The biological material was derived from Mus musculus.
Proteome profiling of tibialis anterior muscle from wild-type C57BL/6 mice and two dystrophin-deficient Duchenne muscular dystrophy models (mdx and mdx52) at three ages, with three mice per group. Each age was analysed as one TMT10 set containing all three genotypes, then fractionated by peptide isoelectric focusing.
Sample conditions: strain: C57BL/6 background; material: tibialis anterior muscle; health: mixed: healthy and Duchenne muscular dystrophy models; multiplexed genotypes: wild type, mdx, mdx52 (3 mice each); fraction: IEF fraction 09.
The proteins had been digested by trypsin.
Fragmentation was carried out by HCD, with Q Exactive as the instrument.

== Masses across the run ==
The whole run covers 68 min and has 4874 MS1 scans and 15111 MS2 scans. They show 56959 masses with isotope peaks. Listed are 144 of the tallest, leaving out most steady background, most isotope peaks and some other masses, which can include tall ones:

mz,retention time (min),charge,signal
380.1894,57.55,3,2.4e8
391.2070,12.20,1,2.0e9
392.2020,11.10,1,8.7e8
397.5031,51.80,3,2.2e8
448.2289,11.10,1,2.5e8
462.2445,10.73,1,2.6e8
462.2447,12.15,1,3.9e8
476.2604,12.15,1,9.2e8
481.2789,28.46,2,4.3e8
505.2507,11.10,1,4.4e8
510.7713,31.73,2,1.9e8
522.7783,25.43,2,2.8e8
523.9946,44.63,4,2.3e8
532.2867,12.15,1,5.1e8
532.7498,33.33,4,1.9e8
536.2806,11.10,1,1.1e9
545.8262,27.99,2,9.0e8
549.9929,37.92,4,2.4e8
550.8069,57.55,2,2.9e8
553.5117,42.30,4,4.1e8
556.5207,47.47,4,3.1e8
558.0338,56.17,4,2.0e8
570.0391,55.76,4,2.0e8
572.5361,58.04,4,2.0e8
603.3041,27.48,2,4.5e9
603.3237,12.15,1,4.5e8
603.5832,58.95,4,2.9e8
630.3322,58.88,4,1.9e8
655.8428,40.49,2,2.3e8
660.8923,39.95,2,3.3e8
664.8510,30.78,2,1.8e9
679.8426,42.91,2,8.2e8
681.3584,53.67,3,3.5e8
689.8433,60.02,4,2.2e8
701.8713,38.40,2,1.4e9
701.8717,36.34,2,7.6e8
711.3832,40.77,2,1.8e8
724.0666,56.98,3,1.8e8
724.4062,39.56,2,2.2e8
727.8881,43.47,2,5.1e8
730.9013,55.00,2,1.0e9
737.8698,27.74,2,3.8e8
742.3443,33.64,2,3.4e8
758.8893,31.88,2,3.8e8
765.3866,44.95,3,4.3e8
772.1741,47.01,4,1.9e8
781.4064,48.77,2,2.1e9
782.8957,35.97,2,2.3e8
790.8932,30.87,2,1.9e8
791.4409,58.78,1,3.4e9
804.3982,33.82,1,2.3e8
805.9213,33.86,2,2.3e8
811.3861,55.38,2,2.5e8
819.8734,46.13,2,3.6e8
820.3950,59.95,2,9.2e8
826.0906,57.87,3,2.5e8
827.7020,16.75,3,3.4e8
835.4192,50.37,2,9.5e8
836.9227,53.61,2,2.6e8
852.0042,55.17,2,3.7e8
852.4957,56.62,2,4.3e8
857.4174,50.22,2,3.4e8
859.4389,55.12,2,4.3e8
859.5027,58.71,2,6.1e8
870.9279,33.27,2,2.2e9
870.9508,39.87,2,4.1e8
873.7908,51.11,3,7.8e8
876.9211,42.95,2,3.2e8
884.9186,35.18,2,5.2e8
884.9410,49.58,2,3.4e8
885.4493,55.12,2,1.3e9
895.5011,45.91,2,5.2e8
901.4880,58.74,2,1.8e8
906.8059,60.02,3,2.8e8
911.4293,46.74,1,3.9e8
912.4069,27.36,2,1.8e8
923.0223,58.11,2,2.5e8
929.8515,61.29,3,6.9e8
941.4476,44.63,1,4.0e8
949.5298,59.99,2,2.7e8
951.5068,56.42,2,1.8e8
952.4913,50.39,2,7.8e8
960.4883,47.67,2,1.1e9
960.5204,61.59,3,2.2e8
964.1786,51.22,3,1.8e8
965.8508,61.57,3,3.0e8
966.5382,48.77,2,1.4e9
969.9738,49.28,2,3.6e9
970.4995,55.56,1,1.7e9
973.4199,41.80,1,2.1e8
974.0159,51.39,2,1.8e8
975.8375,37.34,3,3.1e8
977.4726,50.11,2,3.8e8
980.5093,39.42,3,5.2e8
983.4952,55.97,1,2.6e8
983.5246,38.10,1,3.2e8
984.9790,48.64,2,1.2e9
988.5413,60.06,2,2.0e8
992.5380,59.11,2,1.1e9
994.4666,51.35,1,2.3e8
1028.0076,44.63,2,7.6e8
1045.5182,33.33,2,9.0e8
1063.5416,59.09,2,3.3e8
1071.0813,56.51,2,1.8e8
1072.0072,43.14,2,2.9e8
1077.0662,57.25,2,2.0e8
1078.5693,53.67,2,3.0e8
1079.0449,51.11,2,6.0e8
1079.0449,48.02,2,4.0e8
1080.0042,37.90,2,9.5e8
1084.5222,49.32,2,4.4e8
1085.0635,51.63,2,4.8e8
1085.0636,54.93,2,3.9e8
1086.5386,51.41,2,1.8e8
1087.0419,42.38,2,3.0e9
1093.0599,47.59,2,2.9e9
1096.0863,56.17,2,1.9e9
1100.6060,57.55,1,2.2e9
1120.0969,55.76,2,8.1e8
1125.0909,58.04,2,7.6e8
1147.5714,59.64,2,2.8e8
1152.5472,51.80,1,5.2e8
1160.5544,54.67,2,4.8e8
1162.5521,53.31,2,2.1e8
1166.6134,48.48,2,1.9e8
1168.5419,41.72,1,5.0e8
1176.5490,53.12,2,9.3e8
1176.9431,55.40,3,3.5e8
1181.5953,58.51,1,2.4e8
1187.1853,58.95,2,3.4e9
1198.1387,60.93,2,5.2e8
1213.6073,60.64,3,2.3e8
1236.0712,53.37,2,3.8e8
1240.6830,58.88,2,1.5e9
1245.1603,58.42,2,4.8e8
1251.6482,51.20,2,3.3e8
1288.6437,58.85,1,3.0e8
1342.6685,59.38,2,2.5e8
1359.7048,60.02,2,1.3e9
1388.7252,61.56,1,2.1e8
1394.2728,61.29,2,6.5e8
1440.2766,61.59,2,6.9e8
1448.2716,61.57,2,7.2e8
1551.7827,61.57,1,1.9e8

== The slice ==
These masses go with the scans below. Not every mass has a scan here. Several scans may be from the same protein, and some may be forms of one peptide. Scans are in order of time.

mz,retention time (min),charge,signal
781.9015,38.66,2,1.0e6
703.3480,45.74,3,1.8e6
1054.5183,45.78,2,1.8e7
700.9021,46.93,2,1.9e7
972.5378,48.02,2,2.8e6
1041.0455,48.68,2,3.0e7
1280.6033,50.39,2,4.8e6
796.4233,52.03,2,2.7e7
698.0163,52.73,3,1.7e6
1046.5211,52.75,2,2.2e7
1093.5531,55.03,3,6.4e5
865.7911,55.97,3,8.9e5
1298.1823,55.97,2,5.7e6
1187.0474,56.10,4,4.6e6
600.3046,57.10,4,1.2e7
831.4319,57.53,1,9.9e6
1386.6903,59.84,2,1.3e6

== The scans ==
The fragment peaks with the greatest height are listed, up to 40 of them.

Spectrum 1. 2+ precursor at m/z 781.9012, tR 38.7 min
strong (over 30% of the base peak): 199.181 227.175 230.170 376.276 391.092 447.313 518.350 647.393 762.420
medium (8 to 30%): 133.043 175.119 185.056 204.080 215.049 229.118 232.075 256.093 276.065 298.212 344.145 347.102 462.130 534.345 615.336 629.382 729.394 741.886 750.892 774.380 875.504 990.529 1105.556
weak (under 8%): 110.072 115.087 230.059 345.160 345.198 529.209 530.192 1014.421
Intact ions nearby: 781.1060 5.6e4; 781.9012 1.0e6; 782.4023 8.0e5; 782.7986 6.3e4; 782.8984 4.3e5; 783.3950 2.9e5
Peptide: ILAC(cam)DDLDEAAK(tmt) [firm]
From: Succinate--CoA ligase [ADP-forming] subunit beta, mitochondrial (Sucla2, Q9Z2I9)
Fragment ions:
| m/z | ion |
|---|---|
| 133.043 | imm(C(cam)) |
| 199.181 | a2 |
| 204.080 | internal AC(cam)-CO |
| 227.175 | b2 |
| 229.118 | internal DL |
| 230.170 | tag ion |
| 232.075 | internal AC(cam) |
| 276.065 | internal C(cam)D |
| 298.212 | b3 |
| 344.145 | internal DDL |
| 345.160 | internal LAC(cam) |
| 347.102 | internal AC(cam)D |
| 376.276 | y1 |
| 391.092 | internal C(cam)DD |
| 447.313 | y2 |
| 462.130 | internal AC(cam)DD |
| 518.350 | y3 |
| 629.382 | y4-H2O |
| 647.393 | y4 |
| 762.420 | y5 |
| 875.504 | y6 |
| 990.529 | y7 |
| 1105.556 | y8 |

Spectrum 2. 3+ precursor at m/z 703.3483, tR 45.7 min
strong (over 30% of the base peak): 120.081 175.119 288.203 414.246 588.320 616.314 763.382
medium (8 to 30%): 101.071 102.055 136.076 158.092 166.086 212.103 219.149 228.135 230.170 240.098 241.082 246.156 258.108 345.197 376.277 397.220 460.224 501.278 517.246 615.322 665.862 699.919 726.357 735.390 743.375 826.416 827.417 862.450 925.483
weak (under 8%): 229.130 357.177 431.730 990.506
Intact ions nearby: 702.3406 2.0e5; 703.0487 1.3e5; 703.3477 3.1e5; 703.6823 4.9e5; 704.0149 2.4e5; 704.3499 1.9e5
Peptide: (tmt)-DDGVFVQEVM(ox)QNSPAAR [firm]
From: AHNAK nucleoprotein (Ahnak, E9Q616)
Fragment ions:
| m/z | ion |
|---|---|
| 101.071 | imm(Q) |
| 102.055 | imm(E) |
| 120.081 | imm(F) |
| 158.092 | y1-NH3 |
| 175.119 | y1 |
| 228.135 | internal VQ |
| 229.130 | y2-NH3 |
| 230.170 | tag ion |
| 240.098 | internal QE-H2O |
| 246.156 | y2 |
| 258.108 | internal QE |
| 345.197 | b1 |
| 357.177 | internal VQE |
| 397.220 | y4-NH3 |
| 414.246 | y4 |
| 460.224 | b2 |
| 501.278 | y5 |
| 517.246 | b3 |
| 588.320 | a4 |
| 615.322 | y6 |
| 616.314 | b4 |
| 726.357 | y7-NH3 |
| 735.390 | a5 |
| 743.375 | y7 |
| 763.382 | b5 |
| 826.416 | y8-CH4SO |
| 862.450 | b6 |
| 925.483 | y9-CH4SO |
| 990.506 | b7 |

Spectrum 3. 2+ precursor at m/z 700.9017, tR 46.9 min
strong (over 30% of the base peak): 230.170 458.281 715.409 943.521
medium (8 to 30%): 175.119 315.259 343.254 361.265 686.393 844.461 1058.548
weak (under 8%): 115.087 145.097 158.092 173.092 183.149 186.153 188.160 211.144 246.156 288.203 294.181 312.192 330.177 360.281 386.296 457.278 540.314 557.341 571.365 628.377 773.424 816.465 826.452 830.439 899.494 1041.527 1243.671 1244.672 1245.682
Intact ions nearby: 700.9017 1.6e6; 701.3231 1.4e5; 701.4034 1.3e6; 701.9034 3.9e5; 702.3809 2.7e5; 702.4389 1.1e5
Peptide: (tmt)-LDIDSAPITAR [firm]
From: Pyruvate kinase PKM (Pkm, P52480)
Fragment ions:
| m/z | ion |
|---|---|
| 145.097 | internal TA-CO |
| 158.092 | y1-NH3 |
| 173.092 | internal TA |
| 175.119 | y1 |
| 183.149 | internal PI-CO |
| 211.144 | internal PI |
| 230.170 | tag ion |
| 246.156 | y2 |
| 294.181 | internal PIT-H2O |
| 312.192 | internal PIT |
| 315.259 | a1 |
| 330.177 | y3-NH3 |
| 343.254 | b1 |
| 458.281 | b2 |
| 540.314 | y5-NH3 |
| 557.341 | y5 |
| 571.365 | b3 |
| 628.377 | y6 |
| 686.393 | b4 |
| 715.409 | y7 |
| 773.424 | b5 |
| 816.465 | a6 |
| 826.452 | b6-H2O |
| 830.439 | y8 |
| 844.461 | b6 |
| 943.521 | y9 |
| 1041.527 | y10-NH3 |
| 1058.548 | y10 |

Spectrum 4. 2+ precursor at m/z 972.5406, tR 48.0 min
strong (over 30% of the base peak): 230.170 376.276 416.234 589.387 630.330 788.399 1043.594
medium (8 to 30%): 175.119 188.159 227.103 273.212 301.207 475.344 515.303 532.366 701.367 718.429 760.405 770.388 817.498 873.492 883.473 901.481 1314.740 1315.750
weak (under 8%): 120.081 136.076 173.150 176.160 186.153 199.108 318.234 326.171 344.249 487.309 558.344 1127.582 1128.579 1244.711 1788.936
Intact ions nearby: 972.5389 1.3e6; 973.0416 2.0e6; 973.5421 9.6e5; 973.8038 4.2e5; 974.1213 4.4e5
Peptide: (tmt)-ADVDASLPEVEGGVK(tmt) [firm]
From: AHNAK nucleoprotein (Ahnak, E9Q616)
Fragment ions:
| m/z | ion |
|---|---|
| 199.108 | internal PE-CO |
| 227.103 | internal PE |
| 230.170 | tag ion |
| 273.212 | a1 |
| 301.207 | b1 |
| 326.171 | internal PEV |
| 376.276 | y1 |
| 416.234 | b2 |
| 475.344 | y2 |
| 487.309 | a3 |
| 515.303 | b3 |
| 532.366 | y3 |
| 589.387 | y4 |
| 630.330 | b4 |
| 701.367 | b5 |
| 718.429 | y5 |
| 760.405 | a6 |
| 770.388 | b6-H2O |
| 788.399 | b6 |
| 817.498 | y6 |
| 873.492 | a7 |
| 883.473 | b7-H2O |
| 901.481 | b7 |
| 1043.594 | y8 |
| 1127.582 | b9 |
| 1128.579 | b9 isotope |
| 1314.740 | y11 |
| 1315.750 | y11 isotope |

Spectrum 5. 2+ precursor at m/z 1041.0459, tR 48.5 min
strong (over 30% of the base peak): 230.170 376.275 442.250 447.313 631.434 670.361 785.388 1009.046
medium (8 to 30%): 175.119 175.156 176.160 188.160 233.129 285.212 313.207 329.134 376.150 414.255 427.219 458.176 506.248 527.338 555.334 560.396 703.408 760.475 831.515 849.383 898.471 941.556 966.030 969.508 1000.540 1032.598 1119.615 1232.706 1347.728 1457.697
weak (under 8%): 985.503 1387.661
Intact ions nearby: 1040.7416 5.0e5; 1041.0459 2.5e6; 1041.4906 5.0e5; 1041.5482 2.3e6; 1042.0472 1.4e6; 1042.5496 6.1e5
Peptide: (tmt)-M(ox)EIDDLSSNAEAIAK(tmt) [firm]
From: Myosin-8 (Myh8, P13542)
Fragment ions:
| m/z | ion |
|---|---|
| 230.170 | tag ion |
| 376.275 | y1 |
| 442.250 | b2-CH4SO |
| 447.313 | y2 |
| 506.248 | b2 |
| 555.334 | b3-CH4SO |
| 560.396 | y3 |
| 631.434 | y4 |
| 670.361 | b4-CH4SO |
| 760.475 | y5 |
| 785.388 | b5-CH4SO |
| 831.515 | y6 |
| 849.383 | b5 |
| 898.471 | b6-CH4SO |
| 985.503 | b7-CH4SO |
| 1009.046 | p-CH4SO++ |
| 1119.615 | y9 |
| 1232.706 | y10 |
| 1347.728 | y11 |
| 1457.697 | b12-CH4SO |

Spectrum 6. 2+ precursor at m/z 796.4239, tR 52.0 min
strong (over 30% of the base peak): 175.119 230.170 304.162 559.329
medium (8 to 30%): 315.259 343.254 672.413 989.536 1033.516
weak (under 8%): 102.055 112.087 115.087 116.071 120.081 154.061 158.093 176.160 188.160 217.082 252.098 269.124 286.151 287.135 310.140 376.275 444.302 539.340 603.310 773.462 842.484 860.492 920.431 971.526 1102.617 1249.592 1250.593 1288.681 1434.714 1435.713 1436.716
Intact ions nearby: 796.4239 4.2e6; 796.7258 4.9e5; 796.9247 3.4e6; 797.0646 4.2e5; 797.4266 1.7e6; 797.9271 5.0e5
Peptide: (tmt)-ITDLTSELADER [firm]
From: Myosin XVIIIb (Myo18b, E9PV66)
Fragment ions:
| m/z | ion |
|---|---|
| 102.055 | imm(E) |
| 112.087 | imm(R-NH3) |
| 158.093 | y1-NH3 |
| 175.119 | y1 |
| 217.082 | internal TD |
| 230.170 | tag ion |
| 286.151 | y2-H2O |
| 287.135 | y2-NH3 |
| 304.162 | y2 |
| 315.259 | a1 |
| 343.254 | b1 |
| 444.302 | b2 |
| 559.329 | b3 |
| 603.310 | y5 |
| 672.413 | b4 |
| 773.462 | b5 |
| 842.484 | b6-H2O |
| 860.492 | b6 |
| 920.431 | y8 |
| 971.526 | b7-H2O |
| 989.536 | b7 |
| 1033.516 | y9 |
| 1102.617 | b8 |
| 1249.592 | y11 |
| 1250.593 | y11 isotope |
| 1288.681 | b10 |

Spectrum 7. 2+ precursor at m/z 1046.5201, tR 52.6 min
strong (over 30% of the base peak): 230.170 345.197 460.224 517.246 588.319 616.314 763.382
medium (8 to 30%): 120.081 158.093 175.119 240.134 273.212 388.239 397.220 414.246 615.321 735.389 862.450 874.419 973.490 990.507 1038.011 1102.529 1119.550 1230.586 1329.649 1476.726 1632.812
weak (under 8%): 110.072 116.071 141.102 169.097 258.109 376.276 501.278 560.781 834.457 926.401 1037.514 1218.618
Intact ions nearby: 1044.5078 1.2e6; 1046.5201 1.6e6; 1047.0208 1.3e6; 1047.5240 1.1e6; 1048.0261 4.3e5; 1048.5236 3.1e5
Compared with scan 2, the neutral mass is about 16.00 Da lighter. The peaks in common include scan 2's b4, b5, b6, b7, y1, y4, y5 and y6.
Peptide: (tmt)-DDGVFVQEVMQNSPAAR [firm]
From: AHNAK nucleoprotein (Ahnak, E9Q616)
Fragment ions:
| m/z | ion |
|---|---|
| 120.081 | imm(F) |
| 141.102 | internal PA-CO |
| 158.093 | y1-NH3 |
| 169.097 | internal PA |
| 175.119 | y1 |
| 230.170 | tag ion |
| 240.134 | internal PAA |
| 258.109 | internal QE |
| 345.197 | b1 |
| 397.220 | y4-NH3 |
| 414.246 | y4 |
| 460.224 | b2 |
| 501.278 | y5 |
| 517.246 | b3 |
| 588.319 | a4 |
| 615.321 | y6 |
| 616.314 | b4 |
| 735.389 | a5 |
| 763.382 | b5 |
| 834.457 | a6 |
| 862.450 | b6 |
| 874.419 | y8 |
| 973.490 | y9 |
| 990.507 | b7 |
| 1037.514 | p-H2O++ |
| 1038.011 | p-NH3++ |
| 1102.529 | y10 |
| 1119.550 | b8 |
| 1218.618 | b9 |
| 1230.586 | y11 |
| 1329.649 | y12 |
| 1476.726 | y13 |
| 1632.812 | y15 |

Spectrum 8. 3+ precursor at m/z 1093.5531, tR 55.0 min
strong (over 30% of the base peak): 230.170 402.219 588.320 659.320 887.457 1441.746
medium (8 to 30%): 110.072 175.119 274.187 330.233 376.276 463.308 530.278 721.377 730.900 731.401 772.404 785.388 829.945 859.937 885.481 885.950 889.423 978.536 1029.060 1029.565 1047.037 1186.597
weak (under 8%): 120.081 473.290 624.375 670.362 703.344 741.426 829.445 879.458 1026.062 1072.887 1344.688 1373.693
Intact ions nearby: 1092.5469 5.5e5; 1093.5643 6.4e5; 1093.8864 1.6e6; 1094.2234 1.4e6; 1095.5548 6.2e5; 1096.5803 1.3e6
Peptide: (tmt)-GDGAELIWDK(tmt)DDPPAM(ox)DFVTSAANLR [good]
From: SUMO-activating enzyme subunit 2 (Uba2, Q9Z1F9)
Fragment ions:
| m/z | ion |
|---|---|
| 120.081 | imm(F) |
| 175.119 | y1 |
| 230.170 | tag ion |
| 402.219 | b2 |
| 473.290 | internal DK(tmt) |
| 530.278 | b4 |
| 588.320 | internal DK(tmt)D |
| 659.320 | b5 |
| 703.344 | internal DK(tmt)DD |
| 772.404 | b6 |
| 829.945 | b11++ |
| 885.481 | b7 |
| 887.457 | b12++ |
| 978.536 | y9 |
| 1047.037 | y17++ |
| 1186.597 | b9 |
| 1344.688 | y13-CH4SO |
| 1441.746 | y14-CH4SO |

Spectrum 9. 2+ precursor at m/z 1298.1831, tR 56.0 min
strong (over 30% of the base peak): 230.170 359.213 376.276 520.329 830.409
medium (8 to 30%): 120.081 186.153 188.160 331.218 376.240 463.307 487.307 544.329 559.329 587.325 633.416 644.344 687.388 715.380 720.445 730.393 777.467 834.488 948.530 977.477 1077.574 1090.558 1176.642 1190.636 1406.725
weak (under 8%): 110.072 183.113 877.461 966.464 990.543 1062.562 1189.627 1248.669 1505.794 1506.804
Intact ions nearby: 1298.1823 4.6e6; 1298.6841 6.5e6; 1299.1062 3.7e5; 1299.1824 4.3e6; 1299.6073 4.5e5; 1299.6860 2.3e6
Peptide: (tmt)-EK(succ)GADFLVTEVENGGSLGSK(tmt) [good]
From: Pyruvate kinase PKM (Pkm, P52480)
Fragment ions:
| m/z | ion |
|---|---|
| 120.081 | imm(F) |
| 230.170 | tag ion |
| 331.218 | a1 |
| 359.213 | b1 |
| 376.276 | y1 |
| 463.307 | y2 |
| 520.329 | y3 |
| 559.329 | a2 |
| 587.325 | b2 |
| 633.416 | y4 |
| 644.344 | b3 |
| 687.388 | a4 |
| 715.380 | b4 |
| 720.445 | y5 |
| 777.467 | y6 |
| 830.409 | b5 |
| 834.488 | y7 |
| 948.530 | y8 |
| 977.477 | b6 |
| 1062.562 | a7 |
| 1077.574 | y9 |
| 1090.558 | b7 |
| 1176.642 | y10 |
| 1189.627 | b8 |
| 1190.636 | b8 isotope |
| 1406.725 | y12 |
| 1505.794 | y13 |
| 1506.804 | y13 isotope |

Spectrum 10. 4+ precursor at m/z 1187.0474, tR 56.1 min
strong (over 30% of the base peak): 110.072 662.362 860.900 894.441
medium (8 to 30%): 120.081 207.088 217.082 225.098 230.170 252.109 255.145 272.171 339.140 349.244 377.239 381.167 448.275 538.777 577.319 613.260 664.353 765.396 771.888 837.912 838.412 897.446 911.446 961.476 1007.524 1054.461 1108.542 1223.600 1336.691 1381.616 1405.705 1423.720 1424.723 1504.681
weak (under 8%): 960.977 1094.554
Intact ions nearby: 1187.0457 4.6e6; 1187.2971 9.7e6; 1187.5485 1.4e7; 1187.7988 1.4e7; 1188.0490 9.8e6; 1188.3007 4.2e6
Peptide: (tmt)-FAESTEISELSHNFVM(ox)VNLEDEEEPRDEDFSPDGGYIPR [firm]
From: Thioredoxin domain-containing protein 12 (Txndc12, Q9CQU0)
Fragment ions:
| m/z | ion |
|---|---|
| 110.072 | imm(H) |
| 120.081 | imm(F) |
| 207.088 | internal SH-H2O |
| 217.082 | internal ES |
| 225.098 | internal SH |
| 230.170 | tag ion |
| 252.109 | internal HN |
| 255.145 | y2-NH3 |
| 272.171 | y2 |
| 339.140 | internal SHN |
| 349.244 | a1 |
| 377.239 | b1 |
| 448.275 | b2 |
| 577.319 | b3 |
| 613.260 | internal PRDED |
| 662.362 | y6 |
| 664.353 | b4 |
| 765.396 | b5 |
| 771.888 | b12-H2O++ |
| 837.912 | b13++ |
| 838.412 | b13++ isotope |
| 860.900 | y15++ |
| 894.441 | b6 |
| 911.446 | b14++ |
| 960.977 | b15++ |
| 961.476 | y9 |
| 1007.524 | b7 |
| 1054.461 | y18++ |
| 1094.554 | b8 |
| 1108.542 | y10 |
| 1223.600 | b9 |
| 1336.691 | b10 |
| 1405.705 | b11-H2O |
| 1423.720 | b11 |
| 1424.723 | b11 isotope |
| 1504.681 | b24-NH3++ |

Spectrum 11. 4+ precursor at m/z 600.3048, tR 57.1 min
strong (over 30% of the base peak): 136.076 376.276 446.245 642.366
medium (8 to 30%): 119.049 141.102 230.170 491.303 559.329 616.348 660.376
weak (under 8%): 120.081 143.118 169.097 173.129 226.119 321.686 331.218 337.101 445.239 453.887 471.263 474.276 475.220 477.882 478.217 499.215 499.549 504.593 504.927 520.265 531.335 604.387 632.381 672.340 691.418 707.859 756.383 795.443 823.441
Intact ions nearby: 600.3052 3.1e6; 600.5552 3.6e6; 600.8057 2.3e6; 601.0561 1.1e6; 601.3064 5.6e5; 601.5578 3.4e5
Peptide: (tmt)-TDITYPAGFM(ox)DVISIDK(tmt) plus a calcium ion in place of two protons (+37.947 Da), site not determined [fair] / (tmt)-TDITYP(ox)AGFMDVISIDK(tmt) with a calcium ion in place of two protons (+37.947 Da); the site is not settled [speculative]
From: Small ribosomal subunit protein eS4 (Rps4x, P62702)
Fragment ions (top candidate):
| m/z | ion |
|---|---|
| 120.081 | imm(F) |
| 136.076 | imm(Y) |
| 141.102 | internal PA-CO |
| 169.097 | internal PA |
| 226.119 | internal PAG |
| 230.170 | tag ion |
| 331.218 | b1 |
| 376.276 | y1 |
| 446.245 | b2 |
| 474.276 | y2-NH3 |
| 491.303 | y2 |
| 520.265 | y7-NH3++ |
| 531.335 | a3 |
| 559.329 | b3 |
| 604.387 | y3 |
| 632.381 | a4 |
| 642.366 | b4-H2O |
| 660.376 | b4 |
| 691.418 | y4 |
| 795.443 | a5 |
| 823.441 | b5 |

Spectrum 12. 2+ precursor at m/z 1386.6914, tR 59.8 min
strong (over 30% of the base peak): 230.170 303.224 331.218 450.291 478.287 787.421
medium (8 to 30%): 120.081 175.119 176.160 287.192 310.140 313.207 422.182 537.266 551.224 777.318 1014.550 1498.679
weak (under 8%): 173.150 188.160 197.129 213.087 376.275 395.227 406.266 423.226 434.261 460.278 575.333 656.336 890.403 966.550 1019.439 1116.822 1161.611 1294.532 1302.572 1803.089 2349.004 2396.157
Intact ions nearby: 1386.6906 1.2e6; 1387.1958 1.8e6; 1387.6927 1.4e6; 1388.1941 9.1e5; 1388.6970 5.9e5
Peptide: (tmt)-TFPPDLNFLPVPGEELPEEC(cam)SR [firm]
From: Clustered mitochondria protein homolog (Cluh, Q5SW19)
Fragment ions:
| m/z | ion |
|---|---|
| 120.081 | imm(F) |
| 175.119 | y1 |
| 197.129 | internal PV |
| 213.087 | internal PD |
| 230.170 | tag ion |
| 303.224 | a1 |
| 310.140 | internal PPD |
| 331.218 | b1 |
| 422.182 | y3 |
| 423.226 | internal PPDL |
| 450.291 | a2 |
| 460.278 | b2-H2O |
| 478.287 | b2 |
| 537.266 | internal PPDLN |
| 551.224 | y4 |
| 575.333 | b3 |
| 777.318 | y6 |
| 787.421 | b5 |
| 890.403 | y7 |
| 1014.550 | b7 |
| 1019.439 | y8 |
| 1161.611 | b8 |
| 1302.572 | y11 |
| 1498.679 | y13 |

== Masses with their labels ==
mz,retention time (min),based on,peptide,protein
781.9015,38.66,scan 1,ILAC(cam)DDLDEAAK(tmt),Sucla2
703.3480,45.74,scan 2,(tmt)-DDGVFVQEVM(ox)QNSPAAR,Ahnak
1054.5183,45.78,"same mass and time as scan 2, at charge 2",(tmt)-DDGVFVQEVM(ox)QNSPAAR,Ahnak
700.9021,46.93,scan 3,(tmt)-LDIDSAPITAR,Pkm
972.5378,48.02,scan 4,(tmt)-ADVDASLPEVEGGVK(tmt),Ahnak
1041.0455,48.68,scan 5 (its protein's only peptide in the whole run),(tmt)-M(ox)EIDDLSSNAEAIAK(tmt),Myh8 (rests on one peptide)
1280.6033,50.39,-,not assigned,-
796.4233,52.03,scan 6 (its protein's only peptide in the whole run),(tmt)-ITDLTSELADER,Myo18b (rests on one peptide)
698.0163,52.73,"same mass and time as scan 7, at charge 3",(tmt)-DDGVFVQEVMQNSPAAR,Ahnak
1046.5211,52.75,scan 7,(tmt)-DDGVFVQEVMQNSPAAR,Ahnak
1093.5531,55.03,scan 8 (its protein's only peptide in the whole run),(tmt)-GDGAELIWDK(tmt)DDPPAM(ox)DFVTSAANLR,Uba2 (rests on one peptide)
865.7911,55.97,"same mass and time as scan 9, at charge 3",(tmt)-EK(succ)GADFLVTEVENGGSLGSK(tmt),Pkm
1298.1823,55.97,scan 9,(tmt)-EK(succ)GADFLVTEVENGGSLGSK(tmt),Pkm
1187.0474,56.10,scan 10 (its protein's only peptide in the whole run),(tmt)-FAESTEISELSHNFVM(ox)VNLEDEEEPRDEDFSPDGGYIPR,Txndc12 (rests on one peptide)
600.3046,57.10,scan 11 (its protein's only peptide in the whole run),"(tmt)-TDITYPAGFM(ox)DVISIDK(tmt), carrying a calcium ion in place of two protons (+37.947 Da) at an undetermined site (site uncertain)",Rps4x (rests on one peptide)
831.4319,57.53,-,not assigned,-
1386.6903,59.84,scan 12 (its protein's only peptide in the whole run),(tmt)-TFPPDLNFLPVPGEELPEEC(cam)SR,Cluh (rests on one peptide)

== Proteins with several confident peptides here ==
- Scans 2, 4 and 7: 2 peptides of AHNAK nucleoprotein (Ahnak, E9Q616). These scans cover residues 30-46 and 1462-1476 of its 5656 residues.
- Scans 3 and 9: 2 peptides of Pyruvate kinase PKM (Pkm, P52480). These scans cover residues 33-43 and 187-206 of its 531 residues.